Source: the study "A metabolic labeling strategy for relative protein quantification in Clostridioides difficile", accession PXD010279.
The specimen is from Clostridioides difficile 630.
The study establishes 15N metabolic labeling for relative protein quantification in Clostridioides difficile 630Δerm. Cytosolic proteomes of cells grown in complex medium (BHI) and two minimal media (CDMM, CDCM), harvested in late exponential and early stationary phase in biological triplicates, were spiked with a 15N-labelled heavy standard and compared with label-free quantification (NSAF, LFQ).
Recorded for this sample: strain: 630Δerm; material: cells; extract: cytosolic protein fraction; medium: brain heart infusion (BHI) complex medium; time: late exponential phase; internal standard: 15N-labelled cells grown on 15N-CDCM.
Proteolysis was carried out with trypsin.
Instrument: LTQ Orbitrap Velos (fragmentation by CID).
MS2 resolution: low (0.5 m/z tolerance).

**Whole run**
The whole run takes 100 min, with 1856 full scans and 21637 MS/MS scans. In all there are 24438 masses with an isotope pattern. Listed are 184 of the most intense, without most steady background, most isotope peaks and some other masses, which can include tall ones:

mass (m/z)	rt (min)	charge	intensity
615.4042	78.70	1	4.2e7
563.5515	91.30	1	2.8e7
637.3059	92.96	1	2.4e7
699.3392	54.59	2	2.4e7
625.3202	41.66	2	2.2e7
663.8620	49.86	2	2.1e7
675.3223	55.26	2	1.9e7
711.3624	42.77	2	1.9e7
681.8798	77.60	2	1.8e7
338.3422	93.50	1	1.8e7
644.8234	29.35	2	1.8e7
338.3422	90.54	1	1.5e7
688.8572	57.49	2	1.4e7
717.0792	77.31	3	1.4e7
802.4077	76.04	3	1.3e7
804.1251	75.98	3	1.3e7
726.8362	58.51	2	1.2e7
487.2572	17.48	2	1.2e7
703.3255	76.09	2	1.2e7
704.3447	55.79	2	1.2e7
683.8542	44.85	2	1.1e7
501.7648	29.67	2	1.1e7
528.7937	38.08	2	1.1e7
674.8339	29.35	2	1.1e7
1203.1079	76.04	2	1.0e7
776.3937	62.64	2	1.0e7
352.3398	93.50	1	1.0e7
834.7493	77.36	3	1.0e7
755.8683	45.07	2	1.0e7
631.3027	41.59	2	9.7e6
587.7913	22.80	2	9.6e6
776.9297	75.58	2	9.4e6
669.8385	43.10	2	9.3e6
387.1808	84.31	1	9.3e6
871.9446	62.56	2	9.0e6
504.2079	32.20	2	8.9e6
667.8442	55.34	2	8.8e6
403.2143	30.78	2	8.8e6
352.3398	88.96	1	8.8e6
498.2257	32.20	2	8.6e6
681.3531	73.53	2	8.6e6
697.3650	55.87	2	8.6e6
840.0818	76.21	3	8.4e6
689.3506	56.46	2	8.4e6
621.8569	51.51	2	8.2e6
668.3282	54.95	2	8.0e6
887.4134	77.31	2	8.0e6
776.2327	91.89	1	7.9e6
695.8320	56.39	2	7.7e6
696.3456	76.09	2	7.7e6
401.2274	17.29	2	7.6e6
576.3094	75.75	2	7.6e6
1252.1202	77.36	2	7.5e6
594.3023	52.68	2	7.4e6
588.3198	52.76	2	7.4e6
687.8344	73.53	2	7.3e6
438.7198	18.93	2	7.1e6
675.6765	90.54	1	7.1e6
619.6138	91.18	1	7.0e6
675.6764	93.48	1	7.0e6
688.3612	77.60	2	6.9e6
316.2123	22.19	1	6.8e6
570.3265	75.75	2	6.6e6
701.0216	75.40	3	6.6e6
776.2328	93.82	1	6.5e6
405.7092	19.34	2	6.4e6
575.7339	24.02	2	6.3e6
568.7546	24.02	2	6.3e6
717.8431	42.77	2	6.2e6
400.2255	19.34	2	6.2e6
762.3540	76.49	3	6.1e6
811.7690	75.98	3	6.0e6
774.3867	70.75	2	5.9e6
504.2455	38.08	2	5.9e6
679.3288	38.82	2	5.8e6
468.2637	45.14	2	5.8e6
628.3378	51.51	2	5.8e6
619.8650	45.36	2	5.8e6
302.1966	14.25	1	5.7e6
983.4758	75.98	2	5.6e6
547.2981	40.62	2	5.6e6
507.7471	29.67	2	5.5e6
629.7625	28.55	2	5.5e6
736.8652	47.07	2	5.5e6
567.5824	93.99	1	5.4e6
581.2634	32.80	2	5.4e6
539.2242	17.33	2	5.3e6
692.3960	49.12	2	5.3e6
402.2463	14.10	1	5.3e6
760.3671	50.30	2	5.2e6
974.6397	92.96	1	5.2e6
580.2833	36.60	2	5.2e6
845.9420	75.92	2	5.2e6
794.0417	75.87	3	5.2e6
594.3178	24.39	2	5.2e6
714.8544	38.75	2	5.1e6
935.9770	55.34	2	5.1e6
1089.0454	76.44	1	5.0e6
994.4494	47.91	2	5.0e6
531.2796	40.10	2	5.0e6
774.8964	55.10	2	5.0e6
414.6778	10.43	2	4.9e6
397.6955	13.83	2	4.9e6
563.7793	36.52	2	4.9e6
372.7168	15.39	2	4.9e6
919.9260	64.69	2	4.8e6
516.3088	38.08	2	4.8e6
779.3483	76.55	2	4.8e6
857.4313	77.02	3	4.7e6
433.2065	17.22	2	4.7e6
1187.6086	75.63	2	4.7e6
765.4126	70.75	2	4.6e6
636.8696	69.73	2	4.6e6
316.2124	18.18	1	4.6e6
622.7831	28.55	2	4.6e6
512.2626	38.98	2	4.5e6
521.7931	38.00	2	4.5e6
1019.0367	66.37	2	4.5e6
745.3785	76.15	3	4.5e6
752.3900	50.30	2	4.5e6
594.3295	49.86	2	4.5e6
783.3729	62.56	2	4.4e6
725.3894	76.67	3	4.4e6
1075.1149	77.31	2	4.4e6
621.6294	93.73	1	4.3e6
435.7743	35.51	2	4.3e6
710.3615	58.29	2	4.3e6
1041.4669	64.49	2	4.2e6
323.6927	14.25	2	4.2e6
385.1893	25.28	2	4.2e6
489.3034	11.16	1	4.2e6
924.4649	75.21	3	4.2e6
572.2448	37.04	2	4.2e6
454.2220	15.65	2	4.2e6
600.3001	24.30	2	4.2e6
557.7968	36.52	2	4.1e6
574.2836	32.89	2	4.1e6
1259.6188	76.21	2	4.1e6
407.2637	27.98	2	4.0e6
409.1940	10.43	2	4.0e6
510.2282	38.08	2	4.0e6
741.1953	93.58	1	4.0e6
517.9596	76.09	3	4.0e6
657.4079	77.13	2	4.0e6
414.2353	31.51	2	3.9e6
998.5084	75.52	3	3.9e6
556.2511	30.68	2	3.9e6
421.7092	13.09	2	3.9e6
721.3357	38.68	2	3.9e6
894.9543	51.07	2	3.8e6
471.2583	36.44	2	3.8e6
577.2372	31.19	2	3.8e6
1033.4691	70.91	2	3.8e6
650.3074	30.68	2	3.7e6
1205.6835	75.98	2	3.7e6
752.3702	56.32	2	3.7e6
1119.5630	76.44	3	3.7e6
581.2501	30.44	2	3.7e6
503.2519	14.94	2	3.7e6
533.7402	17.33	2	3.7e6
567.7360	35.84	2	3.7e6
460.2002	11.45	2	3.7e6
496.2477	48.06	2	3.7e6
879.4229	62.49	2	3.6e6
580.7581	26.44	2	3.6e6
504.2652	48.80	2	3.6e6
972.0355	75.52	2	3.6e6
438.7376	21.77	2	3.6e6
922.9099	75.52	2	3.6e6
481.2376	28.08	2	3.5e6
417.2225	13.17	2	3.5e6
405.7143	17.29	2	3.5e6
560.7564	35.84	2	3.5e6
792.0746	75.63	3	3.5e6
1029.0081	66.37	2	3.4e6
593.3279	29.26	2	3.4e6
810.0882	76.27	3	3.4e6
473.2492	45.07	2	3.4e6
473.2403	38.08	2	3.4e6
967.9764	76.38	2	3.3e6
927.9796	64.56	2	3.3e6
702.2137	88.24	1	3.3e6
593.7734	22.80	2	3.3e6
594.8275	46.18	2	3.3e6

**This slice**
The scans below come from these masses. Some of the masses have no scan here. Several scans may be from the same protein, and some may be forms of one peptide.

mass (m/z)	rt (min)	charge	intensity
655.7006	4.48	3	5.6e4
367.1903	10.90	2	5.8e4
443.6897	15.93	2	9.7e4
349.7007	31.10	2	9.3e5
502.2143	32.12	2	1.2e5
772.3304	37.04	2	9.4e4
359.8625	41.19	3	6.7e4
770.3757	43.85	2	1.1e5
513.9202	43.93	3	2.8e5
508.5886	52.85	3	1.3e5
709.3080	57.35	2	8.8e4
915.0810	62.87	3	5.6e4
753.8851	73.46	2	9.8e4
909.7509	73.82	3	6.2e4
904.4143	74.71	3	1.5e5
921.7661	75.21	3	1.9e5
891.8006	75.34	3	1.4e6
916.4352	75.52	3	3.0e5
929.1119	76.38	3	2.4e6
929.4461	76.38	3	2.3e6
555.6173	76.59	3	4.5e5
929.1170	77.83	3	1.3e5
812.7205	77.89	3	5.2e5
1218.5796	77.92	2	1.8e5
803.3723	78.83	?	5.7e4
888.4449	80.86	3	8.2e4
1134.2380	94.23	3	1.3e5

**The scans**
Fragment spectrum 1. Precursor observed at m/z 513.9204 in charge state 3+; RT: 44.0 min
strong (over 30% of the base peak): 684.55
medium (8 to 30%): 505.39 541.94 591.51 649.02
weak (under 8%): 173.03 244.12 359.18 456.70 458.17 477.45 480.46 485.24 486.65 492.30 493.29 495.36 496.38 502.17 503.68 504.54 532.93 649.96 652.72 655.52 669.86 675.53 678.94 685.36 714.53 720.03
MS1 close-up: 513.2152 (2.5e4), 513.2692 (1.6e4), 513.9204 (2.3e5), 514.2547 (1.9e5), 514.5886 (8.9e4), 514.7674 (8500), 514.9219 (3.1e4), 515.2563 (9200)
Marked peaks: 173.03 -> b_2, 456.70 -> y_12 3+, 458.17 -> b_5, 477.45 -> y_8 2+, 492.30 -> y_4, 532.93 -> y_9-H2O 2+, 541.94 -> y_9 2+, 591.51 -> y_10 2+, 649.02 -> y_11 2+, 684.55 -> y_12 2+, 720.03 -> y_13 2+
Shortlist:
  TAADVEKEGM(+15.99)FIGR (prob. 99%)
Protein: Leucine--tRNA ligase (leuS, Q182K8)

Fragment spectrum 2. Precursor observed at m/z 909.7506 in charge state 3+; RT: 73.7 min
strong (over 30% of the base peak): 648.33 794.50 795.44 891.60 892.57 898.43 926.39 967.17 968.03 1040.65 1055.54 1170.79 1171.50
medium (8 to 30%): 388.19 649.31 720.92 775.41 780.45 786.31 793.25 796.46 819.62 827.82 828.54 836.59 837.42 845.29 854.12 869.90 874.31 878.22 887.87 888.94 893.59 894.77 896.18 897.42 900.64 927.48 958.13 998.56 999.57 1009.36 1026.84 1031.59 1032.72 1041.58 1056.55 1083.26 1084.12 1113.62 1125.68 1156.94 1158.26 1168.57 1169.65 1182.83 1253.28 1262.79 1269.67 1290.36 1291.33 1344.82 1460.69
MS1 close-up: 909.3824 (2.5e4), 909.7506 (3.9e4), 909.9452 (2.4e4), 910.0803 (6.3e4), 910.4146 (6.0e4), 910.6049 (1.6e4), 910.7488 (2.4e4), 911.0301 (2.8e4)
Marked peaks: 388.19 -> y_4, 648.33 -> y_6, 649.31 -> y_6 isotope, 720.92 -> b_12-H2O 2+, 780.45 -> b_13 2+, 793.25 -> b_7, 795.44 -> y_7, 796.46 -> y_7 isotope, 827.82 -> b_14-H2O 2+, 892.57 -> b_15-H2O 2+, 926.39 -> y_8, 927.48 -> y_8 isotope, 958.13 -> b_16-H2O 2+, 967.17 -> b_16 2+, 1031.59 -> b_17-H2O 2+, 1040.65 -> b_17 2+, 1055.54 -> y_9, 1056.55 -> y_9 isotope, 1083.26 -> y_18 2+, 1168.57 -> y_10, 1169.65 -> y_10 isotope, 1170.79 -> b_19 2+, 1182.83 -> y_20 2+, 1262.79 -> b_21 2+, 1269.67 -> y_11
Shortlist:
  M(+15.99)DTAQTEKPNYYTLEMFPYPSGK (prob. 99%)
Protein: Leucine--tRNA ligase (leuS, Q182K8)

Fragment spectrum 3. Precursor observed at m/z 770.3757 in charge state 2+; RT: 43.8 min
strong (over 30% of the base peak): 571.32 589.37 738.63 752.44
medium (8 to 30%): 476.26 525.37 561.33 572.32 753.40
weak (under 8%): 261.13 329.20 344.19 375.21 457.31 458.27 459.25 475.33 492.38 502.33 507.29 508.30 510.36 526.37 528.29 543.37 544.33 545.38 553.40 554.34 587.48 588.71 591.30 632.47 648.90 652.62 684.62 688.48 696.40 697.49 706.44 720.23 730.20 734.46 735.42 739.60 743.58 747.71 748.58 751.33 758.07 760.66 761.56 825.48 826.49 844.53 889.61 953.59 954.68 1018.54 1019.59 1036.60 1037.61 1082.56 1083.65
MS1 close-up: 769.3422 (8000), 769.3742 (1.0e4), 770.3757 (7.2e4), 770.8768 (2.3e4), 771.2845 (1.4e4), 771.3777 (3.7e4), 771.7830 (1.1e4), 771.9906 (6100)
Same neutral mass as scan 1, in a different charge state and at about the same time. The peaks in common include scan 1's b_5, y_4, y_10 2+ and y_11 2+.
Marked peaks: 458.27 -> b_5, 459.25 -> b_5 isotope, 475.33 -> y_4-NH3, 492.38 -> y_4, 589.37 -> b_11-H2O 2+, 591.30 -> y_10 2+, 648.90 -> y_11 2+, 696.40 -> y_6, 825.48 -> y_7, 844.53 -> b_8, 953.59 -> y_8, 954.68 -> y_8 isotope, 1082.56 -> y_9, 1083.65 -> y_9 isotope
Shortlist:
  TAADVEKEGM(+15.99)FIGR (prob. 99%)
Protein: Leucine--tRNA ligase (leuS, Q182K8)

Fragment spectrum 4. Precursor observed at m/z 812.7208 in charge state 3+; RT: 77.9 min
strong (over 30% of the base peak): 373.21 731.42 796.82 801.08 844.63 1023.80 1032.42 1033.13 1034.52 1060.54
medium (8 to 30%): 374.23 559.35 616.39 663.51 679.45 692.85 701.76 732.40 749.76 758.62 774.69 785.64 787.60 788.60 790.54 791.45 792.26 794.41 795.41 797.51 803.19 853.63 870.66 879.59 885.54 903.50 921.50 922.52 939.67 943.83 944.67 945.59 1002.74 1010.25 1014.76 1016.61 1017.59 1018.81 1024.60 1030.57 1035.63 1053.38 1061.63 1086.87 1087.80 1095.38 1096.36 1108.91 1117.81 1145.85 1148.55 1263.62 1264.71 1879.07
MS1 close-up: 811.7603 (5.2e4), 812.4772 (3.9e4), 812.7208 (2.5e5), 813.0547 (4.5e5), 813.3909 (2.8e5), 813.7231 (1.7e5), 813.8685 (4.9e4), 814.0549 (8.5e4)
Marked peaks: 373.21 -> y_3, 374.23 -> y_3 isotope, 559.35 -> y_4, 616.39 -> y_5, 679.45 -> b_6, 692.85 -> y_12-H2O 2+, 701.76 -> y_12 2+, 731.42 -> y_6, 732.40 -> y_6 isotope, 758.62 -> y_13 2+, 796.82 -> b_14 2+, 844.63 -> b_15-H2O 2+ or y_7, 853.63 -> b_15 2+, 870.66 -> y_15-H2O 2+, 879.59 -> y_15 2+, 903.50 -> b_8-H2O, 921.50 -> b_8, 922.52 -> b_8 isotope, 939.67 -> b_17 2+, 945.59 -> y_8, 1016.61 -> b_9-H2O, 1017.59 -> b_9-H2O isotope, 1023.80 -> b_18-H2O 2+, 1032.42 -> b_18 2+, 1034.52 -> b_9, 1035.63 -> b_9 isotope, 1053.38 -> y_18 2+, 1060.54 -> y_9, 1061.63 -> y_9 isotope, 1117.81 -> y_19 2+, 1145.85 -> b_20 2+, 1148.55 -> b_10, 1263.62 -> b_11, 1264.71 -> b_11 isotope
Shortlist:
  TTEFAEELLNDLDTLDGWPEK (prob. 99%)
Protein: Leucine--tRNA ligase (leuS, Q182K8)

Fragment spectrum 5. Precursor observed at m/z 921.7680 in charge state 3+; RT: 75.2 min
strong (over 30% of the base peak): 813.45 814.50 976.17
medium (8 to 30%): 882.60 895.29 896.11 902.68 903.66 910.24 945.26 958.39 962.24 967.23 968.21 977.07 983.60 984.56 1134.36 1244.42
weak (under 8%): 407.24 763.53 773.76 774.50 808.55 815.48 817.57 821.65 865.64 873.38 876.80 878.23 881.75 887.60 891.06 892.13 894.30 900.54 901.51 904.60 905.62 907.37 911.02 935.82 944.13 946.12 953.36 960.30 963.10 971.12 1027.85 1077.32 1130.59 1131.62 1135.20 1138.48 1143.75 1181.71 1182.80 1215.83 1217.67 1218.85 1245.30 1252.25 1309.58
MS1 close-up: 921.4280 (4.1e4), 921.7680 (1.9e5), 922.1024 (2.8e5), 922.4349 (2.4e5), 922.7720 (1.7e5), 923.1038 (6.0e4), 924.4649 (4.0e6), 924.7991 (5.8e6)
Marked peaks: 813.45 -> y_8, 814.50 -> y_8 isotope, 817.57 -> b_14 2+, 891.06 -> b_15 2+, 902.68 -> y_17 2+, 910.24 -> b_16-H2O 2+, 960.30 -> b_8, 962.24 -> y_18-H2O 2+, 967.23 -> b_17-H2O 2+, 971.12 -> y_18 2+, 976.17 -> b_17 2+, 983.60 -> y_10, 984.56 -> y_10 isotope, 1130.59 -> y_11, 1131.62 -> y_11 isotope, 1134.36 -> y_21 2+, 1181.71 -> b_21 2+, 1215.83 -> y_22 2+, 1217.67 -> y_12, 1218.85 -> y_12 isotope, 1244.42 -> y_23 2+
Shortlist:
  M(+15.99)EGYNVLHPMGWDSFGLPAENAAIK (prob. 99%)
Protein: Leucine--tRNA ligase (leuS, Q182K8)

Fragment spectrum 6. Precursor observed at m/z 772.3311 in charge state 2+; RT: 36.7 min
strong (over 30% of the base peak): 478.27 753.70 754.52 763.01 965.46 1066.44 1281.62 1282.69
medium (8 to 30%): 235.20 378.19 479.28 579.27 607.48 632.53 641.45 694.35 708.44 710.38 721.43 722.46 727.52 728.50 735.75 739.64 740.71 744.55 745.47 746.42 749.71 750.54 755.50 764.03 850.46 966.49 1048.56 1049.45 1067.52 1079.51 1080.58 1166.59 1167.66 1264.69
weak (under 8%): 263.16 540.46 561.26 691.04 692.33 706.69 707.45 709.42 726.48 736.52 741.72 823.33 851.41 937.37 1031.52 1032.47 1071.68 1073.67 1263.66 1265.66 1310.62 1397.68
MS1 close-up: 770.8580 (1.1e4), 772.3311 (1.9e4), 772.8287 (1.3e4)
Marked peaks: 235.20 -> a_2, 263.16 -> b_2, 378.19 -> b_3, 478.27 -> y_4, 479.28 -> y_4 isotope, 540.46 -> y_9 2+, 561.26 -> b_5-H2O, 579.27 -> b_5, 607.48 -> y_5, 632.53 -> y_11-H2O 2+, 641.45 -> y_11 2+, 691.04 -> y_12 2+, 694.35 -> b_6, 721.43 -> y_6, 722.46 -> y_6 isotope, 763.01 -> p-H2O 2+, 823.33 -> b_7, 850.46 -> y_7, 851.41 -> y_7 isotope, 937.37 -> b_8, 965.46 -> y_8, 966.49 -> y_8 isotope, 1049.45 -> b_9-NH3, 1066.44 -> b_9, 1067.52 -> b_9 isotope, 1079.51 -> y_9, 1080.58 -> y_9 isotope, 1166.59 -> y_10, 1167.66 -> y_10 isotope, 1263.66 -> y_11-H2O, 1281.62 -> y_11, 1282.69 -> y_11 isotope, 1310.62 -> b_11, 1397.68 -> b_12
Shortlist:
  YVDSNN(+0.98)ENEPFSK (prob. 98%)
Protein: Leucine--tRNA ligase (leuS, Q182K8)

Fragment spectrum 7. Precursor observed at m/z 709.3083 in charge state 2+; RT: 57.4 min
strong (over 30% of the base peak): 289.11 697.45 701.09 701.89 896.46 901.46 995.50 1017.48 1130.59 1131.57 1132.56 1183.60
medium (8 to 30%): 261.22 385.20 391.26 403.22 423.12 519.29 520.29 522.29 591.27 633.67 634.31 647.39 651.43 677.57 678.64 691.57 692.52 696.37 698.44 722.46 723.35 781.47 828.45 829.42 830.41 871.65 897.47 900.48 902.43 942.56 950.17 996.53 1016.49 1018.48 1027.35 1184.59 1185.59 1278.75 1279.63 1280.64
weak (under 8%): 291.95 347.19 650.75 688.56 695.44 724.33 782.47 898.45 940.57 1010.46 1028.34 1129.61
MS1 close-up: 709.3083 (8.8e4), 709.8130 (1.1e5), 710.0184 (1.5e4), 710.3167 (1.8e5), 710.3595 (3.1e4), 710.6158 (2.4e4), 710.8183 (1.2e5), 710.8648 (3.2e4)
Marked peaks: 291.95 -> b_3, 391.26 -> y_3, 423.12 -> b_4, 522.29 -> b_5, 634.31 -> y_5, 781.47 -> y_6, 782.47 -> y_6 isotope, 896.46 -> y_7, 897.47 -> y_7 isotope, 995.50 -> y_8, 996.53 -> y_8 isotope, 1010.46 -> b_9-NH3, 1027.35 -> b_9, 1028.34 -> b_9 isotope, 1183.60 -> y_10, 1184.59 -> y_10 isotope
Shortlist:
  SM(+15.99)GMVDFNEPFK (prob. 98%)
Protein: Leucine--tRNA ligase (leuS, Q182K8)

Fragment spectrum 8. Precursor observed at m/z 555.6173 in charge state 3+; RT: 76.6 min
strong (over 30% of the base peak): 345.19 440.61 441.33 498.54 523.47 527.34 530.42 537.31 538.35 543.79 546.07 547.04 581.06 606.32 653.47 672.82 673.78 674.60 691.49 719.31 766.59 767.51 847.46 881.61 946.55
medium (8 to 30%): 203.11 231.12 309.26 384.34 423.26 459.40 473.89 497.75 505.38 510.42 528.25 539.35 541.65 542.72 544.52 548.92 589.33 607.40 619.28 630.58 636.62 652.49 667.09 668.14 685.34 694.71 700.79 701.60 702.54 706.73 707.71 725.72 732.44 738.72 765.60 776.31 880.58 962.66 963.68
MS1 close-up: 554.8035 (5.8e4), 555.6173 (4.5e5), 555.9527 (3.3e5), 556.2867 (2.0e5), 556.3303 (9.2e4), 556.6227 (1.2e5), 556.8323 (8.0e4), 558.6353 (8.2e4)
Marked peaks: 473.89 -> b_8 2+, 505.38 -> y_4, 530.42 -> b_9 2+, 581.06 -> b_10 2+, 589.33 -> y_5-NH3, 606.32 -> y_5, 607.40 -> y_5 isotope, 619.28 -> b_5, 694.71 -> y_12 2+, 719.31 -> y_6, 732.44 -> b_6, 847.46 -> b_7, 946.55 -> b_8
Shortlist:
  YNLDIIDVITEDNK (prob. 99%)
Protein: Leucine--tRNA ligase (leuS, Q182K8)

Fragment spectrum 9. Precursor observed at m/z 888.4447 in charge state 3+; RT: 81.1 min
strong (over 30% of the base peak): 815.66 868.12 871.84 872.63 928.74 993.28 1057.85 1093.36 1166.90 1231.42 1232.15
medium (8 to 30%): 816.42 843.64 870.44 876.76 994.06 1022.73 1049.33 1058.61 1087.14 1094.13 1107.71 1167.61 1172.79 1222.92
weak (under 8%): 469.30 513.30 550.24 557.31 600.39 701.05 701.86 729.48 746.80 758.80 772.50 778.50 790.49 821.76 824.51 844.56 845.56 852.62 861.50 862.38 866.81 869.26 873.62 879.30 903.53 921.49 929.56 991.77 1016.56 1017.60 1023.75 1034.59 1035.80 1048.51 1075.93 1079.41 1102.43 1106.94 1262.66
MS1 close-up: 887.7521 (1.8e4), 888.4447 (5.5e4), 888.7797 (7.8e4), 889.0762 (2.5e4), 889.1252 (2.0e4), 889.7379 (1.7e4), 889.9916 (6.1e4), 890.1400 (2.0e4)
Relative to scan 4, the neutral mass is about 227.17 Da heavier. Recurring here: that scan's b_8 and b_9. Shifted by that mass, divided by the ion's charge: that scan's y_3 to 600.39 (y_5 here), y_5 to 843.64 (y_7 here), y_8 to 1172.79 (y_10 here), y_12 2+ to 815.66 (y_14 2+ here), y_13 2+ to 871.84 (y_15 2+ here).
Marked peaks: 550.24 -> b_5, 600.39 -> y_5, 701.05 -> y_12 2+, 815.66 -> y_14 2+, 843.64 -> y_7, 871.84 -> y_15 2+, 921.49 -> b_8, 928.74 -> y_16 2+, 993.28 -> y_17 2+, 1016.56 -> b_9-H2O, 1034.59 -> b_9, 1057.85 -> y_18 2+, 1093.36 -> y_19 2+, 1166.90 -> y_20 2+, 1172.79 -> y_10, 1231.42 -> y_21 2+
Shortlist:
  TTEFAEELLNDLDTLDGWPEKVK (prob. 99%)
Protein: Leucine--tRNA ligase (leuS, Q182K8)

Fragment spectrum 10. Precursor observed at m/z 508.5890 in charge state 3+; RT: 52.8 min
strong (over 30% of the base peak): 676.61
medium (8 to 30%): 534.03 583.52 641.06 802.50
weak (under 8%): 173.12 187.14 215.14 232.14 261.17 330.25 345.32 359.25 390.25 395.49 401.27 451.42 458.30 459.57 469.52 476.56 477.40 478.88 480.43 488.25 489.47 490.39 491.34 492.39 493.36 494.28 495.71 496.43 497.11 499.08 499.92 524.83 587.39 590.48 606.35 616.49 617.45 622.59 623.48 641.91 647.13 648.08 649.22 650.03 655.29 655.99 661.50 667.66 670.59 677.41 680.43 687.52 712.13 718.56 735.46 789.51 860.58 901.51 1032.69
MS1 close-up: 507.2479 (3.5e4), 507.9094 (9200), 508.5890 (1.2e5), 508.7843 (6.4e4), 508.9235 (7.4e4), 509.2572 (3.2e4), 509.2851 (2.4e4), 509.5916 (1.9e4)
Compared with scan 3, this peptide measures about 15.99 Da lighter. Recurring here: that scan's b_5 and y_4. Shifted by that mass, divided by the ion's charge: that scan's y_10 2+ to 583.52, y_11 2+ to 641.06.
Marked peaks: 215.14 -> y_2-NH3, 345.32 -> y_3, 458.30 -> b_5, 492.39 -> y_4, 534.03 -> y_9 2+, 583.52 -> y_10 2+, 606.35 -> y_5-NH3, 623.48 -> y_5, 641.06 -> y_11 2+, 676.61 -> y_12 2+, 712.13 -> y_13 2+
Shortlist:
  TAADVEKEGMFIGR (prob. 99%)
Protein: Leucine--tRNA ligase (leuS, Q182K8)

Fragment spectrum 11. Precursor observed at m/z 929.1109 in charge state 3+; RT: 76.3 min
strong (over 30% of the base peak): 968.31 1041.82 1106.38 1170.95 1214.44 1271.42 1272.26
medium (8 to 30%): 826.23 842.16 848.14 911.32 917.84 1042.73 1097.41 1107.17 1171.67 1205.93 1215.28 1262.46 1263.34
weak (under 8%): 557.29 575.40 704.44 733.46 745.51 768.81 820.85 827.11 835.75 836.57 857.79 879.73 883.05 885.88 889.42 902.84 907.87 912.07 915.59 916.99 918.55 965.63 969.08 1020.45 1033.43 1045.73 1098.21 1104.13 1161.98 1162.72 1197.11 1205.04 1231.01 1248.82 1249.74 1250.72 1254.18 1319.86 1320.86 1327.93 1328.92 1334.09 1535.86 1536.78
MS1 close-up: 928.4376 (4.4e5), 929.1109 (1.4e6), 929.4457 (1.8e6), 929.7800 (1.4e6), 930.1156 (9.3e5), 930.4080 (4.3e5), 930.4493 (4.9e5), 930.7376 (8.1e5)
Marked peaks: 557.29 -> b_5-H2O, 575.40 -> b_5, 704.44 -> b_6, 745.51 -> y_6, 826.23 -> y_15 2+, 842.16 -> y_23-H2O 3+ or y_23-NH3 3+, 848.14 -> y_23 3+, 911.32 -> y_17 2+, 915.59 -> y_8, 968.31 -> y_18 2+, 1041.82 -> y_19 2+, 1097.41 -> y_20-H2O 2+ or y_20-NH3 2+, 1106.38 -> y_20 2+, 1170.95 -> y_21 2+, 1214.44 -> y_22 2+, 1248.82 -> y_11, 1262.46 -> y_23-H2O 2+ or y_23-NH3 2+, 1271.42 -> y_23 2+, 1327.93 -> y_24 2+, 1535.86 -> y_14, 1536.78 -> y_14 isotope
Shortlist:
  MINSEEFNGLDASEGFEGIIDKLEK (prob. 99%)
Protein: Leucine--tRNA ligase (leuS, Q182K8)

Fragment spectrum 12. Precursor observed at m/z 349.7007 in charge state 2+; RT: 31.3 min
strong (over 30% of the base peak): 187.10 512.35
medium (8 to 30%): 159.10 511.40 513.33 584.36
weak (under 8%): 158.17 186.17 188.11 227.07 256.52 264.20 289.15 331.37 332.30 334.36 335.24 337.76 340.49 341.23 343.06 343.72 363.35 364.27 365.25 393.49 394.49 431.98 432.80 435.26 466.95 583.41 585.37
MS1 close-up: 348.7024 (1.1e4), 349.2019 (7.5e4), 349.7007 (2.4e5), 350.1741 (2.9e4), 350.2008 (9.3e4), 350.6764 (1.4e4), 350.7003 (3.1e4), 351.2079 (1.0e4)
Marked peaks: none
Shortlist: no peptide assigned

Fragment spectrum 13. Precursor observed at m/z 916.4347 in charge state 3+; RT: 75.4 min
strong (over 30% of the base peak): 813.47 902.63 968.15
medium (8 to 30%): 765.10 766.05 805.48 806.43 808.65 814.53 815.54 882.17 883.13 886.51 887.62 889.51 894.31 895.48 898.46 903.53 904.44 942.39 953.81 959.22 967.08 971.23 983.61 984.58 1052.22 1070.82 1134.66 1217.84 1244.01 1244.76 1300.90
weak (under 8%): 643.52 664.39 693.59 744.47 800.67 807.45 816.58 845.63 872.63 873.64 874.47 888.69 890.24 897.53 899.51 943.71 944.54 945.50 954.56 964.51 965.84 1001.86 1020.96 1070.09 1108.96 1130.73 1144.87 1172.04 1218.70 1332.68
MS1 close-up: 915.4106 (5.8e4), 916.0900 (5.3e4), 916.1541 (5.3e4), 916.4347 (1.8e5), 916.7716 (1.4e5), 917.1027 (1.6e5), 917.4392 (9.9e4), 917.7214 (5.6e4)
Against scan 5, this peptide measures about 16.00 Da lighter. The peaks in common include that scan's y_8, y_10, y_11, y_12, y_17 2+, y_18 2+ and y_23 2+. Shifted by that mass, divided by the ion's charge: scan 5's b_8 to 944.54, b_15 2+ to 883.13, b_17 2+ to 968.15.
Marked peaks: 813.47 -> y_8, 814.53 -> y_8 isotope, 883.13 -> b_15 2+, 902.63 -> y_17 2+, 944.54 -> b_8, 945.50 -> b_8 isotope, 959.22 -> b_17-H2O 2+, 968.15 -> b_17 2+, 971.23 -> y_18 2+, 983.61 -> y_10, 984.58 -> y_10 isotope, 1052.22 -> b_19 2+, 1130.73 -> y_11, 1217.84 -> y_12, 1218.70 -> y_12 isotope, 1244.01 -> y_23 2+, 1332.68 -> y_13
Shortlist:
  MEGYNVLHPMGWDSFGLPAENAAIK (prob. 99%)
Protein: Leucine--tRNA ligase (leuS, Q182K8)

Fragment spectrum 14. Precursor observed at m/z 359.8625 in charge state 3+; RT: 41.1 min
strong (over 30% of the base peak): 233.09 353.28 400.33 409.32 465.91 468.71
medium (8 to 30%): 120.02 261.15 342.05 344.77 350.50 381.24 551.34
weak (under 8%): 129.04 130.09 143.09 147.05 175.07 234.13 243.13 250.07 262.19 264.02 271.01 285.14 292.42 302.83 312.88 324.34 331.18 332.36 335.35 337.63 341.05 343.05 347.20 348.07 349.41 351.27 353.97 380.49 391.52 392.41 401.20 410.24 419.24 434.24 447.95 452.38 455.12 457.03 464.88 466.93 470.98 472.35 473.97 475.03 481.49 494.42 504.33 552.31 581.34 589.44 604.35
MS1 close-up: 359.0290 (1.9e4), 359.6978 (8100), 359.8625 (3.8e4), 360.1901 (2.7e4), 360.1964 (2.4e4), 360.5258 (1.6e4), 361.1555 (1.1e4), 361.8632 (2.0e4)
Marked peaks: 120.02 -> immonium F, 147.05 -> y_1, 233.09 -> a_2, 261.15 -> b_2, 344.77 -> y_6 2+, 381.24 -> y_3, 400.33 -> y_7-H2O 2+, 409.32 -> y_7 2+, 465.91 -> y_8 2+, 551.34 -> y_5, 552.31 -> y_5 isotope
Shortlist:
  FLEHGLAYK (prob. 99%)
Protein: Leucine--tRNA ligase (leuS, Q182K8)

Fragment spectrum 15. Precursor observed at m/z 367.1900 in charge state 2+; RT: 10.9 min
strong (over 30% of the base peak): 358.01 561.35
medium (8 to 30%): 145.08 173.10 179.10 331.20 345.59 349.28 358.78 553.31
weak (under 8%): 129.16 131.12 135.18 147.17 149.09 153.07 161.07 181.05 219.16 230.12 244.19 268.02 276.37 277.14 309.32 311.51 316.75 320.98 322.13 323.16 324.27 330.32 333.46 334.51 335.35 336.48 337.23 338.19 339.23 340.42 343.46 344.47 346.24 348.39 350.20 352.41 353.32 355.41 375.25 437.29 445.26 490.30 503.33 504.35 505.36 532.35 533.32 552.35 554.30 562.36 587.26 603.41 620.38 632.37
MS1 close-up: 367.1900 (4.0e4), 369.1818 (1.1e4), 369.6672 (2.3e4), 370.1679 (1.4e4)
Marked peaks: 145.08 -> a_2, 173.10 -> b_2, 331.20 -> a_4, 358.01 -> p-H2O 2+, 375.25 -> y_3, 490.30 -> y_4, 561.35 -> y_5, 562.36 -> y_5 isotope, 632.37 -> y_6
Shortlist:
  TAADVEK (prob. 99%)
Protein: Leucine--tRNA ligase (leuS, Q182K8)

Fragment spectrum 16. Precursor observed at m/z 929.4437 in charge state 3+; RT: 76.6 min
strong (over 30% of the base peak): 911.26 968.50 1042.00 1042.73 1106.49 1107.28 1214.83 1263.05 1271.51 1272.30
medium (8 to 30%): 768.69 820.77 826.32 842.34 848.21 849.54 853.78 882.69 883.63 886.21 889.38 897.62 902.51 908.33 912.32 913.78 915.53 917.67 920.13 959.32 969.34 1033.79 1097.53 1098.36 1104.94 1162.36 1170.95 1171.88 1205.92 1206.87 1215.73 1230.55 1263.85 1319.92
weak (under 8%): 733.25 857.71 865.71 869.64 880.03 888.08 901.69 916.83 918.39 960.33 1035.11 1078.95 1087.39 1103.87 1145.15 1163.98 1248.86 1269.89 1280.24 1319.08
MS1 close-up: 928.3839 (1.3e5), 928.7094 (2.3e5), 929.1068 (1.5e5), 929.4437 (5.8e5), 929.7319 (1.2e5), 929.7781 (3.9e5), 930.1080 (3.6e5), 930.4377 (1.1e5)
Marked peaks: 768.69 -> y_14 2+, 826.32 -> y_15 2+, 882.69 -> y_16 2+, 897.62 -> y_8-H2O, 911.26 -> y_17 2+, 915.53 -> y_8, 1042.00 -> y_19 2+, 1106.49 -> y_20 2+, 1170.95 -> y_21 2+, 1248.86 -> y_11, 1271.51 -> y_23 2+
Shortlist:
  MIDSEEFNGLDASEGFEGIIDKLEK (prob. 90%)
Protein: Leucine--tRNA ligase (leuS, Q182K8) (or a close relative)

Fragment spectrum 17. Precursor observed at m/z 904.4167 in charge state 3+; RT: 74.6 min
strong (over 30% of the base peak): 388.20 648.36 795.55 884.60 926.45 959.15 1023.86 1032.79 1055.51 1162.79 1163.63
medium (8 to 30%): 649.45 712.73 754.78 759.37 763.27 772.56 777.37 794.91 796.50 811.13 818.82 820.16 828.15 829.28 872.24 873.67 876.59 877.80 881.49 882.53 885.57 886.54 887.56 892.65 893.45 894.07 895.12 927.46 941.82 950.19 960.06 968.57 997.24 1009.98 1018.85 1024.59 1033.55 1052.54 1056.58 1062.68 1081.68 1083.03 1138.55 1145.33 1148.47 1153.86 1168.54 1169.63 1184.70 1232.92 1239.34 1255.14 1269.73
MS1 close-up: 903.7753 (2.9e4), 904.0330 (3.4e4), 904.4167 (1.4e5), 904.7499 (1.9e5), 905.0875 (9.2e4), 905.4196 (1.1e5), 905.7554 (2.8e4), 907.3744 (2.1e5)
Relative to scan 2, this peptide measures about 16.00 Da lighter. Shared peaks include scan 2's y_4, y_6, y_7, y_8, y_9, y_10, y_11 and y_18 2+. Moved by the same mass, divided by the ion's charge: scan 2's b_7 to 777.37, b_13 2+ to 772.56, b_16 2+ to 959.15, b_19 2+ to 1162.79.
Marked peaks: 388.20 -> y_4, 648.36 -> y_6, 649.45 -> y_6 isotope, 759.37 -> b_7-H2O, 772.56 -> b_13 2+, 777.37 -> b_7, 795.55 -> y_7, 796.50 -> y_7 isotope, 884.60 -> b_15-H2O 2+, 926.45 -> y_8, 927.46 -> y_8 isotope, 959.15 -> b_16 2+, 1032.79 -> y_17 2+ or b_17 2+, 1055.51 -> y_9, 1056.58 -> y_9 isotope, 1083.03 -> y_18 2+, 1162.79 -> b_19 2+, 1168.54 -> y_10, 1169.63 -> y_10 isotope, 1269.73 -> y_11
Shortlist:
  MDTAQTEKPNYYTLEMFPYPSGK (prob. 99%)
Protein: Leucine--tRNA ligase (leuS, Q182K8)

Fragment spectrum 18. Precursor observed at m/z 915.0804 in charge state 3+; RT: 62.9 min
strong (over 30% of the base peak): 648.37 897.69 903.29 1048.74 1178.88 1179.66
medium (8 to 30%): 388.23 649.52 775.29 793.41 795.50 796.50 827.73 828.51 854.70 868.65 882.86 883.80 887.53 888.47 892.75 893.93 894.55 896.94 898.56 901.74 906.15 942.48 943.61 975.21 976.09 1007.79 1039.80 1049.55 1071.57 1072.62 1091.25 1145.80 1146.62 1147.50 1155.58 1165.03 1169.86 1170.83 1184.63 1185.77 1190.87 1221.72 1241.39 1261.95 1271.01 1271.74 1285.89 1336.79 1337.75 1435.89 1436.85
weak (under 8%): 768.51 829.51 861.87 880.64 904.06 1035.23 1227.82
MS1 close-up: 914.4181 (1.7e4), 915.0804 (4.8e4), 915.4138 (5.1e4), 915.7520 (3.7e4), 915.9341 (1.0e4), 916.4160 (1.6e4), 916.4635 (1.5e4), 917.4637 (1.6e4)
Compared with scan 2, the neutral mass is about 15.99 Da heavier. Shared peaks include that scan's b_7, y_4, y_6 and y_7. Shifted by that mass, divided by the ion's charge: that scan's b_16 2+ to 975.21, b_17 2+ to 1048.74, b_19 2+ to 1178.88, y_8 to 942.48, y_9 to 1071.57.
Marked peaks: 388.23 -> y_4, 648.37 -> y_6, 649.52 -> y_6 isotope, 775.29 -> b_7-H2O, 793.41 -> b_7, 795.50 -> y_7, 796.50 -> y_7 isotope, 901.74 -> b_15 2+, 942.48 -> y_8, 943.61 -> y_8 isotope, 975.21 -> b_16 2+, 1048.74 -> b_17 2+, 1071.57 -> y_9, 1072.62 -> y_9 isotope, 1091.25 -> y_18 2+, 1178.88 -> b_19 2+, 1184.63 -> y_10, 1190.87 -> y_20 2+, 1241.39 -> y_21 2+
Shortlist:
  M(+15.99)DTAQTEKPNYYTLEM(+15.99)FPYPSGK (prob. 99%)
Protein: Leucine--tRNA ligase (leuS, Q182K8)

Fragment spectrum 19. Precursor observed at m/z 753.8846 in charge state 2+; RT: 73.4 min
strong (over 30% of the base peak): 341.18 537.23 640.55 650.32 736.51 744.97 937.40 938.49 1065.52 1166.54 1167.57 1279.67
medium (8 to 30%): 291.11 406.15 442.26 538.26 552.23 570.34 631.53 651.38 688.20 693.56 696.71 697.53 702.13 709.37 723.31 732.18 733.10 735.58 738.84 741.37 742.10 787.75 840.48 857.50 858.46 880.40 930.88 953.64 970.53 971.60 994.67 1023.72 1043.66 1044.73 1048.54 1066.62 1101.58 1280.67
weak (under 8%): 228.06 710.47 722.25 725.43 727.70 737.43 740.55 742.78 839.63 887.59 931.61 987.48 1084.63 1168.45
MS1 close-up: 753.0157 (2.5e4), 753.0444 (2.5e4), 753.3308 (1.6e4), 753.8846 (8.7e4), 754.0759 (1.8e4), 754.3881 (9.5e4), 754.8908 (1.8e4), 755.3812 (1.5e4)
Marked peaks: 228.06 -> b_2, 291.11 -> y_3, 341.18 -> b_3, 406.15 -> y_4, 442.26 -> b_4, 537.23 -> y_5, 538.26 -> y_5 isotope, 552.23 -> b_5-H2O, 570.34 -> b_5, 640.55 -> y_12 2+, 650.32 -> y_6, 651.38 -> y_6 isotope, 740.55 -> b_7-H2O, 741.37 -> b_7-NH3, 744.97 -> p-H2O 2+, 839.63 -> b_8-H2O, 840.48 -> b_8-NH3, 857.50 -> b_8, 858.46 -> b_8 isotope, 880.40 -> y_8, 937.40 -> y_9, 938.49 -> y_9 isotope, 970.53 -> b_9, 971.60 -> b_9 isotope, 1065.52 -> y_10, 1066.62 -> y_10 isotope, 1084.63 -> b_10-NH3, 1101.58 -> b_10, 1166.54 -> y_11, 1167.57 -> y_11 isotope, 1279.67 -> y_12, 1280.67 -> y_12 isotope
Shortlist:
  NLLTQGMVLMDGSK (prob. 99%)
Protein: Leucine--tRNA ligase (leuS, Q182K8)

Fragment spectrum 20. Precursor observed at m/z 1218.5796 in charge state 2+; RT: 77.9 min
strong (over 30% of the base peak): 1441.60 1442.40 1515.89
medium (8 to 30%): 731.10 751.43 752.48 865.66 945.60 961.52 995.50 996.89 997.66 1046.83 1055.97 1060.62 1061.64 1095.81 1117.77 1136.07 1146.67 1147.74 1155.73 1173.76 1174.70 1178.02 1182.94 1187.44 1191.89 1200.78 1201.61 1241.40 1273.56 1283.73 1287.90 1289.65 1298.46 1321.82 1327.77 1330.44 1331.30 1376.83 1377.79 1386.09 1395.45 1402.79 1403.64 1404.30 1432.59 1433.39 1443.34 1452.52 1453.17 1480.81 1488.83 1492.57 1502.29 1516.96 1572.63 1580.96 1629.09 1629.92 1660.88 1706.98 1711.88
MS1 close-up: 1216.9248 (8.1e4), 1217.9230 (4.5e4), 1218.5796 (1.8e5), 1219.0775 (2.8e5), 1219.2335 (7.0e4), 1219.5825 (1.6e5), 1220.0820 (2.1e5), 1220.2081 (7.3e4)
Same neutral mass as scan 4, at another charge and at about the same time. The peaks in common include that scan's y_8, y_9 and y_19 2+.
Marked peaks: 945.60 -> y_8, 1060.62 -> y_9, 1117.77 -> y_19 2+, 1173.76 -> y_10, 1376.83 -> b_12, 1377.79 -> b_12 isotope, 1402.79 -> y_12, 1403.64 -> y_12 isotope, 1515.89 -> y_13, 1516.96 -> y_13 isotope, 1629.09 -> y_14
Shortlist:
  TTEFAEELLNDLDTLDGWPEK (prob. 90%)
Protein: Leucine--tRNA ligase (leuS, Q182K8)

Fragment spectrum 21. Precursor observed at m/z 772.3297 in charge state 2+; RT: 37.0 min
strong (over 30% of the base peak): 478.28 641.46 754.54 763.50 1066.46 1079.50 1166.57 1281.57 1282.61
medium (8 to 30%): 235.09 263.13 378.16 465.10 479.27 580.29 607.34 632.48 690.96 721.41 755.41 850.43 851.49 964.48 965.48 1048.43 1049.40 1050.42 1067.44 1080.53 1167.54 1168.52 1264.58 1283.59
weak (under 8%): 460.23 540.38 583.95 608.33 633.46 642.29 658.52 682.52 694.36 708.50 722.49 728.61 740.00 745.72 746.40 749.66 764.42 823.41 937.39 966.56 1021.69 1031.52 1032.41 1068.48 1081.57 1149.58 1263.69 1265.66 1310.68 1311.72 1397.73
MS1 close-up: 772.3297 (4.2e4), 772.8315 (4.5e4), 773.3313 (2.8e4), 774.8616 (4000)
The same precursor as scan 6 and at about the same time. A modification may sit on another residue here, which would move the fragments between the two sites. Recurring here: scan 6's y_6, y_7, y_9, y_9 2+, y_10, y_11, y_11 2+ and y_12 2+.
Marked peaks: 235.09 -> a_2, 263.13 -> b_2, 378.16 -> b_3, 460.23 -> y_4-H2O, 465.10 -> b_4, 478.28 -> y_4, 479.27 -> y_4 isotope, 540.38 -> y_9 2+, 580.29 -> b_5, 583.95 -> y_10 2+, 607.34 -> y_5, 608.33 -> y_5 isotope, 632.48 -> y_11-H2O 2+, 641.46 -> y_11 2+, 690.96 -> y_12 2+, 694.36 -> b_6, 721.41 -> y_6, 722.49 -> y_6 isotope, 763.50 -> p-H2O 2+, 823.41 -> b_7, 850.43 -> y_7, 851.49 -> y_7 isotope, 937.39 -> b_8, 964.48 -> y_8, 965.48 -> y_8 isotope, 1048.43 -> b_9-H2O, 1049.40 -> b_9-NH3, 1050.42 -> b_9-NH3 isotope, 1066.46 -> b_9, 1067.44 -> b_9 isotope, 1079.50 -> y_9, 1080.53 -> y_9 isotope, 1149.58 -> y_10-NH3, 1166.57 -> y_10, 1167.54 -> y_10 isotope, 1263.69 -> y_11-H2O, 1264.58 -> y_11-NH3, 1265.66 -> y_11-NH3 isotope, 1281.57 -> y_11, 1282.61 -> y_11 isotope, 1310.68 -> b_11, 1311.72 -> b_11 isotope, 1397.73 -> b_12
Shortlist:
  YVDSN(+0.98)NENEPFSK (prob. 80%)
  YVDSNN(+0.98)ENEPFSK (prob. 20%)
Protein: Leucine--tRNA ligase (leuS, Q182K8)

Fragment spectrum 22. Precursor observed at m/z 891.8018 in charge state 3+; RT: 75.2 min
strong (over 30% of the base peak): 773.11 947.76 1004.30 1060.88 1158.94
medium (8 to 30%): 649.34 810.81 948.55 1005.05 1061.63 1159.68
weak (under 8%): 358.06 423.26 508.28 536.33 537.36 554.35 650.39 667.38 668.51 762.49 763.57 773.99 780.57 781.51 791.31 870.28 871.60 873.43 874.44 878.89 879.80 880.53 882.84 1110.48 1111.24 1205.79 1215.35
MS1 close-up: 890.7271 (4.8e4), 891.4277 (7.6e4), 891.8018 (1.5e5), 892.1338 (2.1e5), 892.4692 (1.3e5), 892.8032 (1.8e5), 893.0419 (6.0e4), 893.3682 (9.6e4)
Marked peaks: 536.33 -> b_5-H2O, 537.36 -> b_5-H2O isotope, 554.35 -> b_5, 649.34 -> b_6-H2O, 650.39 -> b_6-H2O isotope, 667.38 -> b_6, 668.51 -> b_6 isotope, 762.49 -> b_7-H2O, 763.57 -> b_7-H2O isotope, 773.11 -> y_22 3+, 780.57 -> b_7, 781.51 -> b_7 isotope, 810.81 -> y_23 3+, 947.76 -> y_18 2+, 1004.30 -> y_19 2+, 1060.88 -> y_20 2+, 1158.94 -> y_22 2+
Shortlist:
  EDLPVLLPTDVEFTGKGESPLTTSK (prob. 90%)
Protein: Leucine--tRNA ligase (leuS, Q182K8)

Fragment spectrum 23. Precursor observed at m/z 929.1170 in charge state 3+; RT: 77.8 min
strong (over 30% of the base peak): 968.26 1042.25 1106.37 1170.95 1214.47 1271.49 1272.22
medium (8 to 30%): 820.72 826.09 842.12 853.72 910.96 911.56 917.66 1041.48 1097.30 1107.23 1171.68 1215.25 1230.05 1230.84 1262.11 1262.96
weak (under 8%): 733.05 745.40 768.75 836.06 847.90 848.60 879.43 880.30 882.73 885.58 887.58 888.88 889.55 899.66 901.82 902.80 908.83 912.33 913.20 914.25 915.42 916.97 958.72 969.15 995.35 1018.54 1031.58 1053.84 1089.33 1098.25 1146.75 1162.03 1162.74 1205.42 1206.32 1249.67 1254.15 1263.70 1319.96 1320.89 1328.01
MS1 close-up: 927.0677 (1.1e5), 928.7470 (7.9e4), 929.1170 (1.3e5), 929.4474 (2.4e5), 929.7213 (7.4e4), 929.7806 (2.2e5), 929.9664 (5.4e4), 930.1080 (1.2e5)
Same precursor as scan 11. The peaks in common include that scan's y_15 2+, y_17 2+, y_18 2+, y_19 2+, y_20 2+, y_21 2+, y_22 2+ and y_23 2+.
Marked peaks: 733.05 -> y_13 2+, 745.40 -> y_6, 826.09 -> y_15 2+, 910.96 -> y_17 2+, 968.26 -> y_18 2+, 1041.48 -> y_19 2+, 1106.37 -> y_20 2+, 1170.95 -> y_21 2+, 1214.47 -> y_22 2+, 1262.11 -> y_23-H2O 2+, 1271.49 -> y_23 2+
Shortlist:
  MINSEEFNGLDASEGFEGIIDKLEK (prob. 99%)
Protein: Leucine--tRNA ligase (leuS, Q182K8)

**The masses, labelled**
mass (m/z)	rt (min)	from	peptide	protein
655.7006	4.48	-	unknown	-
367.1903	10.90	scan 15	TAADVEK	leuS
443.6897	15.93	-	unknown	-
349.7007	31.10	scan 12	unknown	-
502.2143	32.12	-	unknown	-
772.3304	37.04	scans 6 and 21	YVDSNN(+0.98)ENEPFSK	leuS
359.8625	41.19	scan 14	FLEHGLAYK	leuS
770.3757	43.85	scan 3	TAADVEKEGM(+15.99)FIGR	leuS
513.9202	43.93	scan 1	TAADVEKEGM(+15.99)FIGR	leuS
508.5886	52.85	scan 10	TAADVEKEGMFIGR	leuS
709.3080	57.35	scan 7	SM(+15.99)GMVDFNEPFK	leuS
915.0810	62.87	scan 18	M(+15.99)DTAQTEKPNYYTLEM(+15.99)FPYPSGK	leuS
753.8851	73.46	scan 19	NLLTQGMVLMDGSK	leuS
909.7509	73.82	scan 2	M(+15.99)DTAQTEKPNYYTLEMFPYPSGK	leuS
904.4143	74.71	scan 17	MDTAQTEKPNYYTLEMFPYPSGK	leuS
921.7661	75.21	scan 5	M(+15.99)EGYNVLHPMGWDSFGLPAENAAIK	leuS
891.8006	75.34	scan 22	EDLPVLLPTDVEFTGKGESPLTTSK	leuS
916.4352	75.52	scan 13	MEGYNVLHPMGWDSFGLPAENAAIK	leuS
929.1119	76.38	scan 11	MINSEEFNGLDASEGFEGIIDKLEK	leuS
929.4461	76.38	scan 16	MIDSEEFNGLDASEGFEGIIDKLEK	leuS (or a close relative)
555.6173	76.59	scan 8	YNLDIIDVITEDNK	leuS
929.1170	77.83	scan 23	MINSEEFNGLDASEGFEGIIDKLEK	leuS
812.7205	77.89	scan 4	TTEFAEELLNDLDTLDGWPEK	leuS
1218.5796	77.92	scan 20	TTEFAEELLNDLDTLDGWPEK	leuS
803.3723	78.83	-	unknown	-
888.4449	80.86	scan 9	TTEFAEELLNDLDTLDGWPEKVK	leuS
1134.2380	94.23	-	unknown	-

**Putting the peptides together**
- Scans 1, 2, 3, 4, 5, 6, 7, 8, 9, 10, 11, 13, 14, 15, 16, 17, 18, 19, 20, 21, 22 and 23: 14 peptides of Leucine--tRNA ligase (leuS, Q182K8). These scans cover residues 25-47, 68-92, 143-151, 195-217, 297-310, 355-393, 436-460, 494-506 and 541-566 of its 806 residues. 1 of the peptides could also come from a close relative.